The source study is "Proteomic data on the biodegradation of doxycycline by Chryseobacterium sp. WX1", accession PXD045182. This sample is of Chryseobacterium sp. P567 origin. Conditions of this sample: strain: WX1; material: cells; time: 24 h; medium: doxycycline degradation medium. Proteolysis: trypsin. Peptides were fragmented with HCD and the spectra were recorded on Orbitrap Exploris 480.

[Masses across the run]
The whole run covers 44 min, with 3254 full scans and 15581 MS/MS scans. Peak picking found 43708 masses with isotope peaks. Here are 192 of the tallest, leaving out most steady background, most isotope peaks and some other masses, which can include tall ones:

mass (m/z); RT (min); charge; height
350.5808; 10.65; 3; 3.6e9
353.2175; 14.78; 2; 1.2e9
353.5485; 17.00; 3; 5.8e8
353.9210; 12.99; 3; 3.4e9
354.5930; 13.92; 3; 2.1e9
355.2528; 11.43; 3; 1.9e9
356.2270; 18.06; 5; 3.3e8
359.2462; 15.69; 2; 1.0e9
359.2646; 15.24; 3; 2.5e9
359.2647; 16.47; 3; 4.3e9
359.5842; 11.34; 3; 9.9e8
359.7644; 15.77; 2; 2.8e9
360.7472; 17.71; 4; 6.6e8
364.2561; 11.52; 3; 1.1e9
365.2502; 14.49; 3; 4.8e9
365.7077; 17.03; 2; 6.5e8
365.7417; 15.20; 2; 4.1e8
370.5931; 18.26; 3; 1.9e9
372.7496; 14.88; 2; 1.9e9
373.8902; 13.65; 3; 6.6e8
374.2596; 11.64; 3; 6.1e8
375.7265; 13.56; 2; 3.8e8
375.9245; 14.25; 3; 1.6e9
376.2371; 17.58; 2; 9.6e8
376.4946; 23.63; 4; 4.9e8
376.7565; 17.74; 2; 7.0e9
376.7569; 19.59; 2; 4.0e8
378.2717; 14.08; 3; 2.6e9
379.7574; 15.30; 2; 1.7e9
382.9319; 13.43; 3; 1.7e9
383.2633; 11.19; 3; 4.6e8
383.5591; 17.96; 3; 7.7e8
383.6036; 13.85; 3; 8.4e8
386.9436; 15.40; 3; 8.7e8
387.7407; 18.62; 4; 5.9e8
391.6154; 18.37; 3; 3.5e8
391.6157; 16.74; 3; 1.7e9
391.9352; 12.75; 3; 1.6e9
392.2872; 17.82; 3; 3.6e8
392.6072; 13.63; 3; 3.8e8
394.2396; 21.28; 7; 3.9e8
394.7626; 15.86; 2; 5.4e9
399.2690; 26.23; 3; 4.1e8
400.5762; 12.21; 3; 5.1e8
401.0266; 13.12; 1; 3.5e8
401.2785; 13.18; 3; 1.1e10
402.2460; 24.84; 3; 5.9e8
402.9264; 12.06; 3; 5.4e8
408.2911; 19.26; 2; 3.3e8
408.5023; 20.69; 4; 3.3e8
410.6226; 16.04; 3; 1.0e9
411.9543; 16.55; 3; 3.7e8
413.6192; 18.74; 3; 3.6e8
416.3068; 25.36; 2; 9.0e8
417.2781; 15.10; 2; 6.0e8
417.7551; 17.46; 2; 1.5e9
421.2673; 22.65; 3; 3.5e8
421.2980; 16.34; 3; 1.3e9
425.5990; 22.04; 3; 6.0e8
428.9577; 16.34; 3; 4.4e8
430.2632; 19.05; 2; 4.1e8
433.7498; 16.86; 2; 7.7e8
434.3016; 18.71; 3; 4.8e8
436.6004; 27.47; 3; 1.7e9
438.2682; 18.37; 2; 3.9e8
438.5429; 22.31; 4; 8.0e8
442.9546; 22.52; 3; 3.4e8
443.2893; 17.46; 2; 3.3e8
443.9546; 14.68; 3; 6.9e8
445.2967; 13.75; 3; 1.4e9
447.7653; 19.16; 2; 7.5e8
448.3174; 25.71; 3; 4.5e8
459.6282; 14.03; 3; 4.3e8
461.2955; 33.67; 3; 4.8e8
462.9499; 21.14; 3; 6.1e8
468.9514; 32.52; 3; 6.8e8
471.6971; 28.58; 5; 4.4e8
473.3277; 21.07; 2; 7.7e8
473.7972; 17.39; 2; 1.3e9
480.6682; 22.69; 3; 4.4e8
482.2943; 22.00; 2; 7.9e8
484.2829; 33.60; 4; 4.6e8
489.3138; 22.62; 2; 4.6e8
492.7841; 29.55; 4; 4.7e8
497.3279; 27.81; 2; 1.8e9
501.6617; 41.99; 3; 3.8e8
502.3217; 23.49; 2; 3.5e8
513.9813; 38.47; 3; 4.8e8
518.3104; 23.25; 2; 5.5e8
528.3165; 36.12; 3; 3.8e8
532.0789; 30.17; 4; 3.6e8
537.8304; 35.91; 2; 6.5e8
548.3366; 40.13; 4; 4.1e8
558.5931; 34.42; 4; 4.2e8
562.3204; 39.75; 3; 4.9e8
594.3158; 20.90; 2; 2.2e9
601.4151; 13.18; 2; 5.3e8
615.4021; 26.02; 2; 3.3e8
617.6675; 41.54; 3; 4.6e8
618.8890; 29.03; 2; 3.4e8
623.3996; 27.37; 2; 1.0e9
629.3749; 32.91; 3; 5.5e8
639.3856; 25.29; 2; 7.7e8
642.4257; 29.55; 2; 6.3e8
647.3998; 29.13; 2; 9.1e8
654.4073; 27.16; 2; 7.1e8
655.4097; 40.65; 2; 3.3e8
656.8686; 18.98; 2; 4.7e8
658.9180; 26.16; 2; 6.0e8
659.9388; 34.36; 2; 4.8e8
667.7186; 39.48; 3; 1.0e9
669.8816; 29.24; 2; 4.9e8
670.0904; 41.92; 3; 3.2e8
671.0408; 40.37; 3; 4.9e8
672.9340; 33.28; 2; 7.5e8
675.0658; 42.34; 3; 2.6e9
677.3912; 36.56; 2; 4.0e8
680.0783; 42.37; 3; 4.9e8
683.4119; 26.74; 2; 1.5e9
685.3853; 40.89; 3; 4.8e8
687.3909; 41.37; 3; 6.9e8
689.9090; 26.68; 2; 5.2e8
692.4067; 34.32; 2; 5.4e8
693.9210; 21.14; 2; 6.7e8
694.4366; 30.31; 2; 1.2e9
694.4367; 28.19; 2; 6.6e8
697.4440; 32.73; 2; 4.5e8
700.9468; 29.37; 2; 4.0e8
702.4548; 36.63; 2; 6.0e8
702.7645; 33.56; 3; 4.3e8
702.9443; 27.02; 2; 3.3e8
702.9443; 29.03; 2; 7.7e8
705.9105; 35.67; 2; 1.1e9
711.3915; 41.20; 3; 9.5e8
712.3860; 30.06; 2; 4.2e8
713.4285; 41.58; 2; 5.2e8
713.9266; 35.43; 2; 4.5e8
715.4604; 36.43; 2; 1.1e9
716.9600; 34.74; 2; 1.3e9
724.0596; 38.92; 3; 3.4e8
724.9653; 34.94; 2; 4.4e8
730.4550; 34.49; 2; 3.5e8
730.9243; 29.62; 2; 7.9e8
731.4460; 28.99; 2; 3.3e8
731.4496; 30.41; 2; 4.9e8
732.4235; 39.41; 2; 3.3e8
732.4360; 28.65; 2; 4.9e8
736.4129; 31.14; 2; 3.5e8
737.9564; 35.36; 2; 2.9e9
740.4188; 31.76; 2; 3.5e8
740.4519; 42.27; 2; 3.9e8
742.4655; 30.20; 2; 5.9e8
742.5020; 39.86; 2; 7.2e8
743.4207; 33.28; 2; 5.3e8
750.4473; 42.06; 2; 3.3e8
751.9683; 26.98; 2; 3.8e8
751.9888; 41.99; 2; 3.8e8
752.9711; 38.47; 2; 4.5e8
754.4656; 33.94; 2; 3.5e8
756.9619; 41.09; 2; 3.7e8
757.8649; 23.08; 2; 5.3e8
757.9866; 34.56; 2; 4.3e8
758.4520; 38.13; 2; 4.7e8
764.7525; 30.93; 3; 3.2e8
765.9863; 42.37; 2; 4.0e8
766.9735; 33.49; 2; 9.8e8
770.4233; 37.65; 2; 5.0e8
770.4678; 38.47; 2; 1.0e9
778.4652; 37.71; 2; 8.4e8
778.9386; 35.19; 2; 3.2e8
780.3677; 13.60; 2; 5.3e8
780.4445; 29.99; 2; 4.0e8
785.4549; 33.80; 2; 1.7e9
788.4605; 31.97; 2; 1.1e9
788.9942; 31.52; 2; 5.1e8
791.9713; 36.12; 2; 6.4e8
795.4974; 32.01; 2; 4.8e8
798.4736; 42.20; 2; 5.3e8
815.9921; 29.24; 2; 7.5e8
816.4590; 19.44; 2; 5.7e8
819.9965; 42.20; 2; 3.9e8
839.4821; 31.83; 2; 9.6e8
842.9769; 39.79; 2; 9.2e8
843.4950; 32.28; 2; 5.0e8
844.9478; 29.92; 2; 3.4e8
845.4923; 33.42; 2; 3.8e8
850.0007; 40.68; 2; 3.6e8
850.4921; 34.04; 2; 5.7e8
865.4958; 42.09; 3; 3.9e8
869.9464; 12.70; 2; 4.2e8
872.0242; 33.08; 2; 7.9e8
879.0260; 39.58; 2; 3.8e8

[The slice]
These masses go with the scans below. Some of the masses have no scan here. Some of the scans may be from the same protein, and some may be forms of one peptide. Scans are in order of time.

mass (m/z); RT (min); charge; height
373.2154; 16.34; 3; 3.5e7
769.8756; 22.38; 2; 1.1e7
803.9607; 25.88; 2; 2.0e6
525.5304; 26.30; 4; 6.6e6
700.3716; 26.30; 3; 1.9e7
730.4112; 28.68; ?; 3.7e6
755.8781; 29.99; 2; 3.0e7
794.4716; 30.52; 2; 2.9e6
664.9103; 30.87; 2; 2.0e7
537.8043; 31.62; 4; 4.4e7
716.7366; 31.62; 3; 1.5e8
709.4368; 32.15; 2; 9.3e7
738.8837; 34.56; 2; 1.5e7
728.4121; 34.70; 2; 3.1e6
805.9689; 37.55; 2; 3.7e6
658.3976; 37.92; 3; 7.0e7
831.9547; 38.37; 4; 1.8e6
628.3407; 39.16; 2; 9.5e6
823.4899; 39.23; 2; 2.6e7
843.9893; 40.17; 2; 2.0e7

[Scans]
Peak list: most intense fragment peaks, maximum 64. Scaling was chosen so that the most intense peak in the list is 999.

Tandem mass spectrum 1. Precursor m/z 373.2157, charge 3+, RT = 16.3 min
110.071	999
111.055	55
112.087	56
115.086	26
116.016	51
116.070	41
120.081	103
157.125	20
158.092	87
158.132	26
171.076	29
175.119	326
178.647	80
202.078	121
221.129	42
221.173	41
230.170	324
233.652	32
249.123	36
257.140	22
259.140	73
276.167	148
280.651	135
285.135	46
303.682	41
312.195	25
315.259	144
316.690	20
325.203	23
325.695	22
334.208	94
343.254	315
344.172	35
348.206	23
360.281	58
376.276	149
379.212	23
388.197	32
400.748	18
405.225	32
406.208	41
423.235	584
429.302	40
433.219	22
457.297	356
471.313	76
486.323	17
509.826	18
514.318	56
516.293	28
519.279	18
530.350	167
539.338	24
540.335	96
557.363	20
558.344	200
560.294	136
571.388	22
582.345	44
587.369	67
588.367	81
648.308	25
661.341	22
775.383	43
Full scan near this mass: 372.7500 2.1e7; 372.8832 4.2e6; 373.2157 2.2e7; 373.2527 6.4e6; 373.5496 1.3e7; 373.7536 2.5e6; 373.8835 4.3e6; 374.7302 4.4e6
Interpretation: [TMT6plex]-INTHFTR, almost certain
From: UDP-3-O-[3-hydroxymyristoyl] glucosamine N-acyltransferase (SAMN05421785_11453, A0A1N7QNZ7, Chryseobacterium gambrini)
Peaks accounted for: imm(H) at 110.071, imm(R-NH3) at 112.087, imm(F) at 120.081, y1-NH3+ at 158.092, y1+ at 175.119, int(FT-CO) at 221.129, cleaved tag at 230.170, int(FT) at 249.123, int(HF-CO) at 257.140, y2-NH3+ at 259.140, y2+ at 276.167, y4++ at 280.651, int(HF) at 285.135, a1+ at 315.259, b1+ at 343.254, b4++ at 348.206, y6++ at 388.197, y3-H2O+ at 405.225, y3-NH3+ at 406.208, y3+ at 423.235, a2+ at 429.302, b2+ at 457.297, a3+ at 530.350, b3-H2O+ at 540.335, b3+ at 558.344, y4+ at 560.294, y5+ at 661.341, y6+ at 775.383

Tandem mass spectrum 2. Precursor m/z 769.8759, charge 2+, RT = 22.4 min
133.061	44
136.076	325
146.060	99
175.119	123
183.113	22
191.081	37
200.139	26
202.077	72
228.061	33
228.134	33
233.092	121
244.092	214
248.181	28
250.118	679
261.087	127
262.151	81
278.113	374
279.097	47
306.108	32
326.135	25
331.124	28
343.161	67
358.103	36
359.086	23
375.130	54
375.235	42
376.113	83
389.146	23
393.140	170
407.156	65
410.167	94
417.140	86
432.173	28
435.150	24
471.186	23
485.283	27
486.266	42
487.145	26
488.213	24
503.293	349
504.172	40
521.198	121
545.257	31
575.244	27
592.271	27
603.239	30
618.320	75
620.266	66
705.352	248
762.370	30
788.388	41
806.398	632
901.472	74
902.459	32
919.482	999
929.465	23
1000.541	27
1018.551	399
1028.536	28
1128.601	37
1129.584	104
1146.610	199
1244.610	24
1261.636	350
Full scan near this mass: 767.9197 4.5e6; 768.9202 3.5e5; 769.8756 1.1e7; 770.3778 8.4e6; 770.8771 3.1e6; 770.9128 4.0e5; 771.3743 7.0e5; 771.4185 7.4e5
Interpretation: NYDQVLTSDQLSR, almost certain
From: a variant or close relative of M1 family peptidase (EU348_06215, A0A411DKA6, Chryseobacterium indologenes)
Peaks accounted for: imm(Y) at 136.076, y1+ at 175.119, int(QV-CO) at 200.139, int(QV) at 228.134, int(DQ) at 244.092, a2+ at 250.118, b2-NH3+ at 261.087, y2+ at 262.151, b2+ at 278.113, int(YD) at 279.097, int(SDQ) at 331.124, int(DQV) at 343.161, b3-H2O+ at 375.130, y3+ at 375.235, b3-NH3+ at 376.113, b3+ at 393.140, int(YDQ) at 407.156, int(TSDQ) at 432.173, y4-H2O+ at 485.283, y4-NH3+ at 486.266, y4+ at 503.293, b4-NH3+ at 504.172, b4+ at 521.198, a5+ at 592.271, b5-NH3+ at 603.239, y5+ at 618.320, b5+ at 620.266, y6+ at 705.352, y7-H2O+ at 788.388, y7+ at 806.398, y8-H2O+ at 901.472, y8-NH3+ at 902.459, y8+ at 919.482, y9-H2O+ at 1000.541, y9+ at 1018.551, y10-H2O+ at 1128.601, y10-NH3+ at 1129.584, y10+ at 1146.610, y11-NH3+ at 1244.610, y11+ at 1261.636

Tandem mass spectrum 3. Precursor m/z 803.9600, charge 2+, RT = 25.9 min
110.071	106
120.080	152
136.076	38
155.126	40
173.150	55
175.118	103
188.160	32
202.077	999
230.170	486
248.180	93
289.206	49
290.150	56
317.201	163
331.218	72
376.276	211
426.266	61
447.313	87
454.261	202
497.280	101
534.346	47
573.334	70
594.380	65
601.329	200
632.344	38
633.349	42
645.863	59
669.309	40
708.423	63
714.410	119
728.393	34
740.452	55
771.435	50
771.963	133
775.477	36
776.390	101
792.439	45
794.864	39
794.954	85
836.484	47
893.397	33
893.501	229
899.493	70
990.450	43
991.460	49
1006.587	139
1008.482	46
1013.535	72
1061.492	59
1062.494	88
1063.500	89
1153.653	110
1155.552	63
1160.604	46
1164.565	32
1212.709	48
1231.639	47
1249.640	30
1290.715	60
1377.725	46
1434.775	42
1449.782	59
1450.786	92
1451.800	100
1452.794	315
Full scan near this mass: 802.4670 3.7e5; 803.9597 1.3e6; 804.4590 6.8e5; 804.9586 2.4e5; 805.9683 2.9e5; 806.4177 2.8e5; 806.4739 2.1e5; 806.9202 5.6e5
Interpretation: [TMT6plex]-SHFLGQNFAK[TMT6plex], almost certain
From: Proline--tRNA ligase (proS, A0A1Z3VYB5, Chryseobacterium indologenes)
Peaks accounted for: imm(H) at 110.071, imm(F) at 120.080, cleaved tag at 230.170, a1+ at 289.206, b1+ at 317.201, y1+ at 376.276, a2+ at 426.266, y2+ at 447.313, b2+ at 454.261, a3+ at 573.334, y3+ at 594.380, b3+ at 601.329, y9++ at 645.863, y4+ at 708.423, b4+ at 714.410, b5+ at 771.435, precursor-H2O++ at 794.954, y5+ at 836.484, y6+ at 893.501, b6+ at 899.493, y7+ at 1006.587, b7+ at 1013.535, y8+ at 1153.653, b8+ at 1160.604, b9+ at 1231.639, y9+ at 1290.715

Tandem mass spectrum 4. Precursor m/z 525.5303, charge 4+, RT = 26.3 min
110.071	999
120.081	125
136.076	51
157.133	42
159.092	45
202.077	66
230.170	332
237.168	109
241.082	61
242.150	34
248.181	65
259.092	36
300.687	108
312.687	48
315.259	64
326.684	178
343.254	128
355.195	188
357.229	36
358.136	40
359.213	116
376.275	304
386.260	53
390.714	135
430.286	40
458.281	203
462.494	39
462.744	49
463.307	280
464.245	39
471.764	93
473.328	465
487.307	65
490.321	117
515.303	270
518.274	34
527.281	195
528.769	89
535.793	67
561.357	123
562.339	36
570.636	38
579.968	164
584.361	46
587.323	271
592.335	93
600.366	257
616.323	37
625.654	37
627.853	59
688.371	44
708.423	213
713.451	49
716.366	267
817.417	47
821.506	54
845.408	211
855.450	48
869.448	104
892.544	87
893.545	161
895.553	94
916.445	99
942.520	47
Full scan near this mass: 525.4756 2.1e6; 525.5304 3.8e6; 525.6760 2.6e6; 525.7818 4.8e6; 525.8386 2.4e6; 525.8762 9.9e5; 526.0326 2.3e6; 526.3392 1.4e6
Interpretation: [TMT6plex]-EVEEEALQNDIHSK[TMT6plex], almost certain
From: ABC-F family ATP-binding cassette domain-containing protein (EU348_16890, A0A411DR09, Chryseobacterium indologenes)
Peaks accounted for: imm(H) at 110.071, cleaved tag at 230.170, int(EE-H2O) at 241.082, int(LQ) at 242.150, int(EE) at 259.092, y3++ at 300.687, y4++ at 357.229, int(QND) at 358.136, b1+ at 359.213, y1+ at 376.275, a2+ at 430.286, b2+ at 458.281, y2+ at 463.307, y6++ at 471.764, y7-NH3++ at 527.281, y7++ at 535.793, b3+ at 587.323, y8++ at 592.335, y3+ at 600.366, y9++ at 627.853, a4+ at 688.371, y4+ at 713.451, b4+ at 716.366, a5+ at 817.417, b5+ at 845.408, b6+ at 916.445, y6+ at 942.520

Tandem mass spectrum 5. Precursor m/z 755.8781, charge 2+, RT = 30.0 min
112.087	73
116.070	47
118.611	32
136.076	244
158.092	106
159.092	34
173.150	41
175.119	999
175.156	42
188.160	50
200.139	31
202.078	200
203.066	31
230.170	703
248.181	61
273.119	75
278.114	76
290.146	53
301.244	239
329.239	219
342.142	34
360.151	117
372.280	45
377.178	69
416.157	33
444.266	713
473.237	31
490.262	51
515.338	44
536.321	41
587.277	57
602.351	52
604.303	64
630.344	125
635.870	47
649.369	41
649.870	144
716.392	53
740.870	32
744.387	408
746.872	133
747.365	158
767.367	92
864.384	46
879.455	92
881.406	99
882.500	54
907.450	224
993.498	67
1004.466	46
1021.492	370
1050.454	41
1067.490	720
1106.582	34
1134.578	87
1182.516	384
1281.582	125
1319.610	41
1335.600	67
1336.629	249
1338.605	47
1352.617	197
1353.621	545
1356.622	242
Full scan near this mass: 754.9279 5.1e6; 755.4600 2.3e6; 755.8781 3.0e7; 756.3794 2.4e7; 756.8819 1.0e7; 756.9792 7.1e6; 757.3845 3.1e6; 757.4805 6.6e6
Interpretation: [TMT6plex]-VDWNYNLSN[Deamidated]R, almost certain
From: a variant or close relative of M1 family peptidase (EU348_06215, A0A411DKA6, Chryseobacterium indologenes)
Peaks accounted for: imm(R-NH3) at 112.087, imm(Y) at 136.076, y1-NH3+ at 158.092, imm(W) at 159.092, y1+ at 175.119, int(SN[Deamidated]) at 203.066, cleaved tag at 230.170, y2-NH3+ at 273.119, int(NY) at 278.114, y2+ at 290.146, a1+ at 301.244, b1+ at 329.239, y3-NH3+ at 360.151, y3+ at 377.178, int(DWN) at 416.157, b2+ at 444.266, y4-NH3+ at 473.237, y4+ at 490.262, y5-NH3+ at 587.277, a3+ at 602.351, y5+ at 604.303, b3+ at 630.344, a4+ at 716.392, b4+ at 744.387, precursor-H2O++ at 746.872, precursor-NH3++ at 747.365, y6+ at 767.367, y7-NH3+ at 864.384, a5+ at 879.455, y7+ at 881.406, b5+ at 907.450, a6+ at 993.498, b6-NH3+ at 1004.466, b6+ at 1021.492, y8-NH3+ at 1050.454, y8+ at 1067.490, a7+ at 1106.582, b7+ at 1134.578, y9+ at 1182.516, b9-NH3+ at 1319.610, b9+ at 1336.629

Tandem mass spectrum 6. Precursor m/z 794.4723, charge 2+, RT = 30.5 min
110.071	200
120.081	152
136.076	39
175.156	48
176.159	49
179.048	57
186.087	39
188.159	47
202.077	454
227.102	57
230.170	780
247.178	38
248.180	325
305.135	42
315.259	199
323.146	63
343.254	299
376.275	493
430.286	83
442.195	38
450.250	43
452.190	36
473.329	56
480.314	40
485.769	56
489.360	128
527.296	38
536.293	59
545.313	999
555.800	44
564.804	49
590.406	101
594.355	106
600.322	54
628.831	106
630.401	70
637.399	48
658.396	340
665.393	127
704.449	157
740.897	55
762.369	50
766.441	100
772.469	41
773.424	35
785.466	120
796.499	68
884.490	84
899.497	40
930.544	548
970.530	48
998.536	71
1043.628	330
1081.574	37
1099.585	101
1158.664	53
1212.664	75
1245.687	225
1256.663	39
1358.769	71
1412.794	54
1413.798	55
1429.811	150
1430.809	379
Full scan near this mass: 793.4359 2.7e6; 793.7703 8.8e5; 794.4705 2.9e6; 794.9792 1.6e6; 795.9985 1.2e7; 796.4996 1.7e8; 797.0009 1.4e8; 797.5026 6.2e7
Interpretation: [TMT6plex]-ISDLPENTIK[TMT6plex], almost certain
From: Lysophospholipid acyltransferase family protein (EU348_03975, A0A411DJ29, Chryseobacterium indologenes)
Peaks accounted for: int(PE) at 227.102, cleaved tag at 230.170, a1+ at 315.259, b1+ at 343.254, y1+ at 376.275, b2+ at 430.286, int(PENT) at 442.195, y2+ at 489.360, b3+ at 545.313, y3+ at 590.406, a4+ at 630.401, b4+ at 658.396, y4+ at 704.449, precursor-H2O++ at 785.466, b6+ at 884.490, y6+ at 930.544, b7+ at 998.536, y7+ at 1043.628, b8-H2O+ at 1081.574, b8+ at 1099.585, y8+ at 1158.664, b9+ at 1212.664, y9+ at 1245.687

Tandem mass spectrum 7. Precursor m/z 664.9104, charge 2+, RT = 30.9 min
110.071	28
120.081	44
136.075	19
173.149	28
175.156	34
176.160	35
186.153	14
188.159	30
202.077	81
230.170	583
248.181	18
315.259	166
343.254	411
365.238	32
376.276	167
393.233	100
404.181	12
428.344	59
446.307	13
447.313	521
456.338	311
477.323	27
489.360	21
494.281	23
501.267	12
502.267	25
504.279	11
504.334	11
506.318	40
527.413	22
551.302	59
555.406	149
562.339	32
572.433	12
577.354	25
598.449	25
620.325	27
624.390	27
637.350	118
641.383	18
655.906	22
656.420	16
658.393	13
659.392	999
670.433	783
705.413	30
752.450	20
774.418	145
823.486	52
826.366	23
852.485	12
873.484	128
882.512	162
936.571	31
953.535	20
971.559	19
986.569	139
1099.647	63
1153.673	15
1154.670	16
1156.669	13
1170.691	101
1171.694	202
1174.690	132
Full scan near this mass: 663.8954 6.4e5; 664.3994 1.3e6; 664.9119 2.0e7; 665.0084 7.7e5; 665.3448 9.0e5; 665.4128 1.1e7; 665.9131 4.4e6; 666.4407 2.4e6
Interpretation: [TMT6plex]-LIVDPDAK[TMT6plex], almost certain
From: Proline--tRNA ligase (proS, A0A1Z3VYB5, Chryseobacterium indologenes)
Peaks accounted for: cleaved tag at 230.170, a1+ at 315.259, b1+ at 343.254, y1+ at 376.276, a2+ at 428.344, y2+ at 447.313, b2+ at 456.338, a3+ at 527.413, b3+ at 555.406, y3+ at 562.339, y4-H2O+ at 641.383, precursor-H2O++ at 655.906, y4+ at 659.392, b4+ at 670.433, y5+ at 774.418, y6+ at 873.484, b6+ at 882.512, y7+ at 986.569

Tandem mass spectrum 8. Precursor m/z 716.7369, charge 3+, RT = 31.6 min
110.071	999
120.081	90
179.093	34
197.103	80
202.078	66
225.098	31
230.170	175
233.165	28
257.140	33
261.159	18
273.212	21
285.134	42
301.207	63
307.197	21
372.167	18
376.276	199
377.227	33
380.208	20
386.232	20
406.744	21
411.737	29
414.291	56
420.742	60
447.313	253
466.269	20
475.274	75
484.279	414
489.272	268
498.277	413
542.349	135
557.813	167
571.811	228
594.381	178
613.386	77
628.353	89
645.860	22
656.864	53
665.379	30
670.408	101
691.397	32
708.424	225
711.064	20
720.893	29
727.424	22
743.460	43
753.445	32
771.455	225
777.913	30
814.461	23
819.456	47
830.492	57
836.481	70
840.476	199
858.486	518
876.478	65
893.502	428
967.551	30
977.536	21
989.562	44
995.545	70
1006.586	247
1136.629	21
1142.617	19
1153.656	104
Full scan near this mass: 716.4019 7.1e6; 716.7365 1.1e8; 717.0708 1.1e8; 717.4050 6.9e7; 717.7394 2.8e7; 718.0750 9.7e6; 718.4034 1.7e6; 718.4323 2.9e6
Against scan 3, the neutral mass is about 541.28 Da heavier. The peaks in common include that scan's y2+, y3+, y4+, y5+, y6+, y7+, y8+ and y9++. Moved by the same mass: that scan's b1+ to 858.486 (b7+ here), b2+ to 995.545 (b8+ here), b3+ to 1142.617 (b9+ here).
Interpretation: [TMT6plex]-ALQAGTSHFLGQNFAK[TMT6plex], almost certain
From: Proline--tRNA ligase (proS, A0A1Z3VYB5, Chryseobacterium indologenes)
Peaks accounted for: imm(H) at 110.071, imm(F) at 120.081, int(SH-CO) at 197.103, int(SH) at 225.098, cleaved tag at 230.170, int(FL-CO) at 233.165, int(HF-CO) at 257.140, int(FL) at 261.159, a1+ at 273.212, int(HF) at 285.134, b1+ at 301.207, int(SHF) at 372.167, y1+ at 376.276, b2+ at 414.291, y2+ at 447.313, b8-H2O++ at 489.272, b8++ at 498.277, b3+ at 542.349, b9++ at 571.811, y3+ at 594.381, b4+ at 613.386, b10++ at 628.353, y9++ at 645.860, b11++ at 656.864, b5+ at 670.408, y4-NH3+ at 691.397, y4+ at 708.424, precursor-NH3+++ at 711.064, b12++ at 720.893, a6+ at 743.460, b6-H2O+ at 753.445, b6+ at 771.455, b13++ at 777.913, y5-NH3+ at 819.456, a7+ at 830.492, y5+ at 836.481, b7-H2O+ at 840.476, b7+ at 858.486, y6-NH3+ at 876.478, y6+ at 893.502, a8+ at 967.551, b8-H2O+ at 977.536, y7-NH3+ at 989.562, b8+ at 995.545, y7+ at 1006.586, y8-NH3+ at 1136.629, b9+ at 1142.617, y8+ at 1153.656

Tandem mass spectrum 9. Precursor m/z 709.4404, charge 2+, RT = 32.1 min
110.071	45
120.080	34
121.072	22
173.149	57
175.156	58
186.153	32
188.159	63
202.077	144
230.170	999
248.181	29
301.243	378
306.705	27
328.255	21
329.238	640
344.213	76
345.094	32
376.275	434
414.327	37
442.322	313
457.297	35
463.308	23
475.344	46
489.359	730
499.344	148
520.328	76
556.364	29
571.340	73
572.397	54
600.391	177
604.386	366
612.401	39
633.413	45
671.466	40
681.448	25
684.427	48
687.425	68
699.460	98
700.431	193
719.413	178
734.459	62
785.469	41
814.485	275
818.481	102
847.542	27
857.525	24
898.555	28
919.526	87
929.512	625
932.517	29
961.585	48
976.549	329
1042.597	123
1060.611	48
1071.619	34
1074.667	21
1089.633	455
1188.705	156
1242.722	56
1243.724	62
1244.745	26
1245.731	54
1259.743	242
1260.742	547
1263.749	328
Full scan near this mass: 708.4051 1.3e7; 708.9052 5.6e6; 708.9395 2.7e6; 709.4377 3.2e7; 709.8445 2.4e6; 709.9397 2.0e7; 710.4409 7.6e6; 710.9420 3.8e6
Interpretation: [TMT6plex]-VLGTVDDIK[TMT6plex], highly likely
From: N5-carboxyaminoimidazole ribonucleotide mutase (purE, A0A1Z3W3D3, Chryseobacterium indologenes)
Peaks accounted for: cleaved tag at 230.170, a1+ at 301.243, b1+ at 329.238, y1+ at 376.275, a2+ at 414.327, b2+ at 442.322, y2+ at 489.359, b3+ at 499.344, a4+ at 572.397, b4+ at 600.391, y3+ at 604.386, a5+ at 671.466, b5-H2O+ at 681.448, b5+ at 699.460, precursor-H2O++ at 700.431, y4+ at 719.413, b6+ at 814.485, y5+ at 818.481, y6+ at 919.526, b7+ at 929.512, y7+ at 976.549, b8+ at 1042.597, y8-H2O+ at 1071.619, y8+ at 1089.633

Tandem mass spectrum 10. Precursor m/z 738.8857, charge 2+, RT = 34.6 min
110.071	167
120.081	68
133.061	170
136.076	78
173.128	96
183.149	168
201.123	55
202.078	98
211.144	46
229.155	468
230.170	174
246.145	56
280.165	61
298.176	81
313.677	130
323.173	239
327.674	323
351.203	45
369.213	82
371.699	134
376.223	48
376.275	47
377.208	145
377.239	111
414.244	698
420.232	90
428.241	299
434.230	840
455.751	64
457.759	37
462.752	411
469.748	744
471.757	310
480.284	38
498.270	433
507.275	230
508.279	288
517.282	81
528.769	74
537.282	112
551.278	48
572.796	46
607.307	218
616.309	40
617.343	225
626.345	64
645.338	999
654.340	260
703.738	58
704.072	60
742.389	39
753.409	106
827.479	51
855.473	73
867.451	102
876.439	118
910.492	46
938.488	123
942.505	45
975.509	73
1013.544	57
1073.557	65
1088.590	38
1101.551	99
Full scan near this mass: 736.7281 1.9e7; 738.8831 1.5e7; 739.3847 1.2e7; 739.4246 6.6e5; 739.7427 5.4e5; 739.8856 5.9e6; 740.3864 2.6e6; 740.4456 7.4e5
Interpretation: [TMT6plex]-ETGHVNAYFPL, almost certain
From: Proline--tRNA ligase (proS, A0A1Z3VYB5, Chryseobacterium indologenes)
Peaks accounted for: imm(H) at 110.071, imm(F) at 120.081, imm(Y) at 136.076, y2-H2O+ at 211.144, y2+ at 229.155, cleaved tag at 230.170, y3+ at 376.223, b5++ at 377.208, b6++ at 434.230, b7++ at 469.748, b3+ at 517.282, b8++ at 551.278, a4+ at 626.345, b4+ at 654.340, b5+ at 753.409, b6+ at 867.451, a7+ at 910.492, b7+ at 938.488, a8+ at 1073.557, b8+ at 1101.551

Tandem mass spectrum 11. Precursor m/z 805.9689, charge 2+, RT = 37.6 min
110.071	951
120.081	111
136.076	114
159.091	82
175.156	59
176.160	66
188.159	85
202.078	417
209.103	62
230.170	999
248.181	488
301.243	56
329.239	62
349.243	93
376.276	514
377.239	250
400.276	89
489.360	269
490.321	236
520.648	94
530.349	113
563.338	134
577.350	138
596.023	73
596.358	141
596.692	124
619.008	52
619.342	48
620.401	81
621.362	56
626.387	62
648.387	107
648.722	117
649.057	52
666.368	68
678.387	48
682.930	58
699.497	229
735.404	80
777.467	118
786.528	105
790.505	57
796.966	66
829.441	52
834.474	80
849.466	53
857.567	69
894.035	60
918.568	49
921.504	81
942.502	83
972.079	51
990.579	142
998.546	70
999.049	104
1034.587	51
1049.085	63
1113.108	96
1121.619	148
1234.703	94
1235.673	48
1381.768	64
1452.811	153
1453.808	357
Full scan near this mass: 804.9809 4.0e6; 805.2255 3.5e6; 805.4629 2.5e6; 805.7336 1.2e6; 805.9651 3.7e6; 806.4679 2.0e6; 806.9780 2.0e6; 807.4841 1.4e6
Interpretation: [TMT6plex]-FLMGGVSISNK[TMT6plex], almost certain
From: Lysophospholipid acyltransferase family protein (EU348_03975, A0A411DJ29, Chryseobacterium indologenes)
Peaks accounted for: imm(F) at 120.081, cleaved tag at 230.170, a1+ at 349.243, y1+ at 376.276, b1+ at 377.239, b2+ at 490.321, y3+ at 577.350, b3+ at 621.362, b4+ at 678.387, b5+ at 735.404, y5+ at 777.467, precursor-H2O++ at 796.966, b6+ at 834.474, b7+ at 921.504, y8+ at 990.579, b8+ at 1034.587, b9+ at 1121.619, y10+ at 1234.703, b10+ at 1235.673

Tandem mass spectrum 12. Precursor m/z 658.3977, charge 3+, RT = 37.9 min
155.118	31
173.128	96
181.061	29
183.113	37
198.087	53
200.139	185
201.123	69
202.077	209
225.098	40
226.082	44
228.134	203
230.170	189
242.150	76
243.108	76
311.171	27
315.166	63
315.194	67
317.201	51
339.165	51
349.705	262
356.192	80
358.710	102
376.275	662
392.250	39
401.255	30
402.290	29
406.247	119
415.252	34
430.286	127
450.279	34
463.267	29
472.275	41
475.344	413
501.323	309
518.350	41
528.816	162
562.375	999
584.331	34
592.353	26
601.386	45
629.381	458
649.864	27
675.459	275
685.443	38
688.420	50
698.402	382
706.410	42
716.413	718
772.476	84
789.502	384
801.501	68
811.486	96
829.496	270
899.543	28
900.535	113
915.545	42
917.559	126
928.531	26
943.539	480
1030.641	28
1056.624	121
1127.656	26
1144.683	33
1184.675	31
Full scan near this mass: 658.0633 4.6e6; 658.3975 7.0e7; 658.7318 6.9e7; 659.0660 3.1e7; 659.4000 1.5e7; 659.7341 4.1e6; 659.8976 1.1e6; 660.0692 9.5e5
Interpretation: [TMT6plex]-SLAQSINLQNLSVK[TMT6plex], almost certain
From: Lysophospholipid acyltransferase family protein (EU348_03975, A0A411DJ29, Chryseobacterium indologenes)
Peaks accounted for: int(SI-CO) at 173.128, int(SI-H2O) at 183.113, int(IN-CO) at 200.139, int(SI) at 201.123, int(IN) at 228.134, cleaved tag at 230.170, int(LQ) at 242.150, int(QN) at 243.108, int(SIN) at 315.166, b1+ at 317.201, int(NLQ) at 356.192, y1+ at 376.275, a2+ at 402.290, b2+ at 430.286, y6-H2O++ at 450.279, y2+ at 475.344, b3+ at 501.323, y3+ at 562.375, a4+ at 601.386, b4+ at 629.381, y4+ at 675.459, a5+ at 688.420, b5-H2O+ at 698.402, b5+ at 716.413, y5-NH3+ at 772.476, y5+ at 789.502, a6+ at 801.501, b6-H2O+ at 811.486, b6+ at 829.496, y6-H2O+ at 899.543, y6-NH3+ at 900.535, a7+ at 915.545, y6+ at 917.559, b7+ at 943.539, y7+ at 1030.641, b8+ at 1056.624, y8-NH3+ at 1127.656, y8+ at 1144.683, b9+ at 1184.675

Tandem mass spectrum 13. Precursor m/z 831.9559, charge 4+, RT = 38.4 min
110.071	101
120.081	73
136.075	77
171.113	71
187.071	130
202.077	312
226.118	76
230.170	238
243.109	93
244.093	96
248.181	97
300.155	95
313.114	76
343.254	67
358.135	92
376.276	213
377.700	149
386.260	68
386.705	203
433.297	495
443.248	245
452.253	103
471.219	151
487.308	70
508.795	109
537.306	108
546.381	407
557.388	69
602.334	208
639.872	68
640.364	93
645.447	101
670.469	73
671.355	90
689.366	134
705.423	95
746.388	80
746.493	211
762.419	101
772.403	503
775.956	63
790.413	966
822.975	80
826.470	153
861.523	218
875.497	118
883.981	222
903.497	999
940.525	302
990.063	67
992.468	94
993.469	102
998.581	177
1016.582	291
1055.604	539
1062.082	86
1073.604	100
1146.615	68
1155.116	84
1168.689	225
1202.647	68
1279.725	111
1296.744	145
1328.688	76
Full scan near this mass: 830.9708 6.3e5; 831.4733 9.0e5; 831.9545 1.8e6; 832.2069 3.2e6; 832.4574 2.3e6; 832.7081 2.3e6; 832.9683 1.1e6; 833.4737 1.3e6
Interpretation: [TMT6plex]-GVTDSTIIGEGSVLDNQIQIGHDTVIGK[TMT6plex], more likely than not; else [TMT6plex]-GVTDSTLIGEGSVLDNQIQIGHDTVIGK[TMT6plex], less likely
From: UDP-3-O-[3-hydroxymyristoyl] glucosamine N-acyltransferase (SAMN05421785_11453, A0A1N7QNZ7, Chryseobacterium gambrini)
Peaks accounted for (best match): imm(H) at 110.071, int(IG) at 171.113, int(GE) at 187.071, cleaved tag at 230.170, int(NQ) at 243.109, int(GEG) at 244.093, int(IGE) at 300.155, int(DNQ) at 358.135, y1+ at 376.276, b2+ at 386.260, y2+ at 433.297, int(LDNQ) at 471.219, b3+ at 487.308, y3+ at 546.381, b4+ at 602.334, y10-H2O++ at 639.872, y10-NH3++ at 640.364, y4+ at 645.447, b5-H2O+ at 671.355, b5+ at 689.366, y11++ at 705.423, y5+ at 746.493, a6+ at 762.419, b6-H2O+ at 772.403, b6+ at 790.413, y13++ at 826.470, y6+ at 861.523, a7+ at 875.497, y14++ at 883.981, b7+ at 903.497, y15++ at 940.525, y16++ at 990.063, y7+ at 998.581, b8+ at 1016.582, y8+ at 1055.604, y18++ at 1062.082, b9+ at 1073.604, y20-NH3++ at 1146.615, y20++ at 1155.116, y9+ at 1168.689, b10+ at 1202.647, y10-NH3+ at 1279.725, y10+ at 1296.744, b12-H2O+ at 1328.688

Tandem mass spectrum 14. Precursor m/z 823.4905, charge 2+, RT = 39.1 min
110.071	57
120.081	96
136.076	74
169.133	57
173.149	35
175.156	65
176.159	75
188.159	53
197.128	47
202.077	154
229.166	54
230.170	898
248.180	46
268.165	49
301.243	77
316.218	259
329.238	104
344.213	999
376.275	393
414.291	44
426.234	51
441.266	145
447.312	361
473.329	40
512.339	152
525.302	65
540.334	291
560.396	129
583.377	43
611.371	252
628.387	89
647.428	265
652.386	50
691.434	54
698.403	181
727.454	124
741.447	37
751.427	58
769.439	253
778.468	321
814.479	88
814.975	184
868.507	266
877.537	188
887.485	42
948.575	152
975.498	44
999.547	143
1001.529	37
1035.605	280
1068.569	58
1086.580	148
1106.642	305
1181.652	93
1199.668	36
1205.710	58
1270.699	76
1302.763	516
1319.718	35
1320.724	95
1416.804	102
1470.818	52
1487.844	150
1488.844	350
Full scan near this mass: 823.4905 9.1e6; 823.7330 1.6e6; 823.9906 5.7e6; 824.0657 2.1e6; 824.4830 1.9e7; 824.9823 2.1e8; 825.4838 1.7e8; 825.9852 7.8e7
Interpretation: [TMT6plex]-NPVASAVMSIAK[TMT6plex], almost certain
From: Lysophospholipid acyltransferase family protein (EU348_03975, A0A411DJ29, Chryseobacterium indologenes)
Peaks accounted for: int(PV-CO) at 169.133, int(PV) at 197.128, cleaved tag at 230.170, int(PVA) at 268.165, a1+ at 316.218, b1+ at 344.213, y1+ at 376.275, int(PVASA) at 426.234, b2+ at 441.266, y2+ at 447.312, a3+ at 512.339, int(PVASAV) at 525.302, b3+ at 540.334, y3+ at 560.396, a4+ at 583.377, b4+ at 611.371, y4+ at 647.428, b5+ at 698.403, a6+ at 741.447, b6-H2O+ at 751.427, b6+ at 769.439, y5+ at 778.468, precursor-H2O++ at 814.479, precursor-NH3++ at 814.975, b7+ at 868.507, y6+ at 877.537, y7+ at 948.575, b8+ at 999.547, y8+ at 1035.605, b9-H2O+ at 1068.569, b9+ at 1086.580, y9+ at 1106.642, b10-H2O+ at 1181.652, b10+ at 1199.668, y10+ at 1205.710, b11+ at 1270.699, y11+ at 1302.763

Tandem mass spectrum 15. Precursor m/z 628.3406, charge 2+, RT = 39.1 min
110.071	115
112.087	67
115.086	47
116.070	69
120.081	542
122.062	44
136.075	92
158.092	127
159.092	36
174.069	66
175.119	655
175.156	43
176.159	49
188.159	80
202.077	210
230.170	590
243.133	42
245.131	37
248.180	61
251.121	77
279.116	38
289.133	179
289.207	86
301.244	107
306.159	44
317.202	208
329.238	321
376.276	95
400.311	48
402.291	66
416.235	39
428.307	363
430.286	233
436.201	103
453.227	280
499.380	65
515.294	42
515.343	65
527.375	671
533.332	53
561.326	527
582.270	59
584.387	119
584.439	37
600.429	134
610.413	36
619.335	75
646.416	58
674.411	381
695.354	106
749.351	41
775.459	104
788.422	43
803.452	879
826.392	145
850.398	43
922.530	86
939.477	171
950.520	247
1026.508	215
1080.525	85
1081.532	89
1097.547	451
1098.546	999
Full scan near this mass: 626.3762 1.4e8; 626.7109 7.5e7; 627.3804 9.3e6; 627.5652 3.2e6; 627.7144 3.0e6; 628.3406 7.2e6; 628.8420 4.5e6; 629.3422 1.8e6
Interpretation: [TMT6plex]-SLMIEFMR, almost certain
From: Lysophospholipid acyltransferase family protein (EU348_03975, A0A411DJ29, Chryseobacterium indologenes)
Peaks accounted for: imm(R-NH3) at 112.087, imm(F) at 120.081, y1-NH3+ at 158.092, y1+ at 175.119, cleaved tag at 230.170, int(IE) at 243.133, int(LM) at 245.131, int(FM-CO) at 251.121, int(FM) at 279.116, y2-NH3+ at 289.133, a1+ at 289.207, y2+ at 306.159, b1+ at 317.202, a2+ at 402.291, b2+ at 430.286, y3-NH3+ at 436.201, y3+ at 453.227, a3+ at 533.332, b3+ at 561.326, y4+ at 582.270, precursor-H2O++ at 619.335, a4+ at 646.416, b4+ at 674.411, y5+ at 695.354, a5+ at 775.459, b5+ at 803.452, y6+ at 826.392, a6+ at 922.530, y7+ at 939.477, b6+ at 950.520

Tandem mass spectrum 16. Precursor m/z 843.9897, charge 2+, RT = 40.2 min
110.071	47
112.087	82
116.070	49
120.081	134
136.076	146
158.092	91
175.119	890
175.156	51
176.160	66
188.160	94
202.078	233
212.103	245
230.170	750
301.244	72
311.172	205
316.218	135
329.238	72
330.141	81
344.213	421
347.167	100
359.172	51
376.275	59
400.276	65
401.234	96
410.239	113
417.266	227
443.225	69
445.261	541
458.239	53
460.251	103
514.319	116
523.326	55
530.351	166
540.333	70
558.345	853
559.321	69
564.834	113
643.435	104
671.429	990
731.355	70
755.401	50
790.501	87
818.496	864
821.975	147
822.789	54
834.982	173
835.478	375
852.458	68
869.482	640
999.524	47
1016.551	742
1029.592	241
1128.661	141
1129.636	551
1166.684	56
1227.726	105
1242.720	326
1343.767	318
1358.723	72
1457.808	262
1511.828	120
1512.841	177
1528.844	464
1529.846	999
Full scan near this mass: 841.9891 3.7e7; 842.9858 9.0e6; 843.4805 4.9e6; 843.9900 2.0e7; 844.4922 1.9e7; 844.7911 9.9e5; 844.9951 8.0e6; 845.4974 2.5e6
Interpretation: [TMT6plex]-NTLIFPNVVIGDR, almost certain
From: UDP-3-O-[3-hydroxymyristoyl] glucosamine N-acyltransferase (SAMN05421785_11453, A0A1N7QNZ7, Chryseobacterium gambrini)
Peaks accounted for: imm(R-NH3) at 112.087, imm(F) at 120.081, y1-NH3+ at 158.092, y1+ at 175.119, int(PN) at 212.103, cleaved tag at 230.170, int(PNV) at 311.172, a1+ at 316.218, y3-NH3+ at 330.141, b1+ at 344.213, y3+ at 347.167, int(FPN) at 359.172, int(PNVV) at 410.239, a2+ at 417.266, y4-NH3+ at 443.225, b2+ at 445.261, int(FPNV) at 458.239, y4+ at 460.251, int(PNVVI) at 523.326, a3+ at 530.351, b3-H2O+ at 540.333, b3+ at 558.345, y5+ at 559.321, a4+ at 643.435, b4+ at 671.429, y7-NH3+ at 755.401, a5+ at 790.501, b5+ at 818.496, precursor-H2O++ at 834.982, precursor-NH3++ at 835.478, y8-NH3+ at 852.458, y8+ at 869.482, y9-NH3+ at 999.524, y9+ at 1016.551, b7+ at 1029.592, b8+ at 1128.661, y10+ at 1129.636, b9+ at 1227.726, y11+ at 1242.720, y12+ at 1343.767

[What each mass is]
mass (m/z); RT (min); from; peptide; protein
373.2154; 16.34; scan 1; [TMT6plex]-INTHFTR; UDP-3-O-[3-hydroxymyristoyl] glucosamine N-acyltransferase (A0A1N7QNZ7)
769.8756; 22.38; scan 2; NYDQVLTSDQLSR; a variant or close relative of M1 family peptidase (A0A411DKA6)
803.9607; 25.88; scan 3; [TMT6plex]-SHFLGQNFAK[TMT6plex]; proS
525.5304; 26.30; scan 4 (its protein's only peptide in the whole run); [TMT6plex]-EVEEEALQNDIHSK[TMT6plex]; ABC-F family ATP-binding cassette domain-containing protein (A0A411DR09) (rests on one peptide)
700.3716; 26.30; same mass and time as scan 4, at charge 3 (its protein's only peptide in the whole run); [TMT6plex]-EVEEEALQNDIHSK[TMT6plex]; ABC-F family ATP-binding cassette domain-containing protein (A0A411DR09) (rests on one peptide)
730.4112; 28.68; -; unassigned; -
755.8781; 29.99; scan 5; [TMT6plex]-VDWNYNLSN[Deamidated]R; a variant or close relative of M1 family peptidase (A0A411DKA6)
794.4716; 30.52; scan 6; [TMT6plex]-ISDLPENTIK[TMT6plex]; Lysophospholipid acyltransferase family protein (A0A411DJ29)
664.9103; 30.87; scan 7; [TMT6plex]-LIVDPDAK[TMT6plex]; proS
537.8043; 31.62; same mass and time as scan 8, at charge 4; [TMT6plex]-ALQAGTSHFLGQNFAK[TMT6plex]; proS
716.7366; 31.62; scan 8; [TMT6plex]-ALQAGTSHFLGQNFAK[TMT6plex]; proS
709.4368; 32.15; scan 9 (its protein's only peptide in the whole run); [TMT6plex]-VLGTVDDIK[TMT6plex]; purE (rests on one peptide)
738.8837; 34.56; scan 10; [TMT6plex]-ETGHVNAYFPL; proS
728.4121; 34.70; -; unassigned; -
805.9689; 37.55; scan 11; [TMT6plex]-FLMGGVSISNK[TMT6plex]; Lysophospholipid acyltransferase family protein (A0A411DJ29)
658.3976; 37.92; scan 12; [TMT6plex]-SLAQSINLQNLSVK[TMT6plex]; Lysophospholipid acyltransferase family protein (A0A411DJ29)
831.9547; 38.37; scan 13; [TMT6plex]-GVTDSTIIGEGSVLDNQIQIGHDTVIGK[TMT6plex] (I or L uncertain); UDP-3-O-[3-hydroxymyristoyl] glucosamine N-acyltransferase (A0A1N7QNZ7)
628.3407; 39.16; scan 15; [TMT6plex]-SLMIEFMR; Lysophospholipid acyltransferase family protein (A0A411DJ29)
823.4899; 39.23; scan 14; [TMT6plex]-NPVASAVMSIAK[TMT6plex]; Lysophospholipid acyltransferase family protein (A0A411DJ29)
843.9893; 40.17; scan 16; [TMT6plex]-NTLIFPNVVIGDR; UDP-3-O-[3-hydroxymyristoyl] glucosamine N-acyltransferase (A0A1N7QNZ7)

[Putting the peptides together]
- Scans 1, 13 and 16: 3 peptides of UDP-3-O-[3-hydroxymyristoyl] glucosamine N-acyltransferase (SAMN05421785_11453, A0A1N7QNZ7, Chryseobacterium gambrini). These scans cover residues 89-95, 129-141 and 196-223 of its 300 residues.
- Scans 2 and 5: 2 peptides of M1 family peptidase (EU348_06215, A0A411DKA6, Chryseobacterium indologenes) or of its close relatives.
- Scans 3, 7, 8 and 10: 4 peptides of Proline--tRNA ligase (proS, A0A1Z3VYB5, Chryseobacterium indologenes). These scans cover residues 57-67, 106-113 and 235-250 of its 491 residues.
- Scans 6, 11, 12, 14 and 15: 5 peptides of Lysophospholipid acyltransferase family protein (EU348_03975, A0A411DJ29, Chryseobacterium indologenes). These scans cover residues 23-34, 278-291, 469-479, 486-493 and 582-591 of its 613 residues.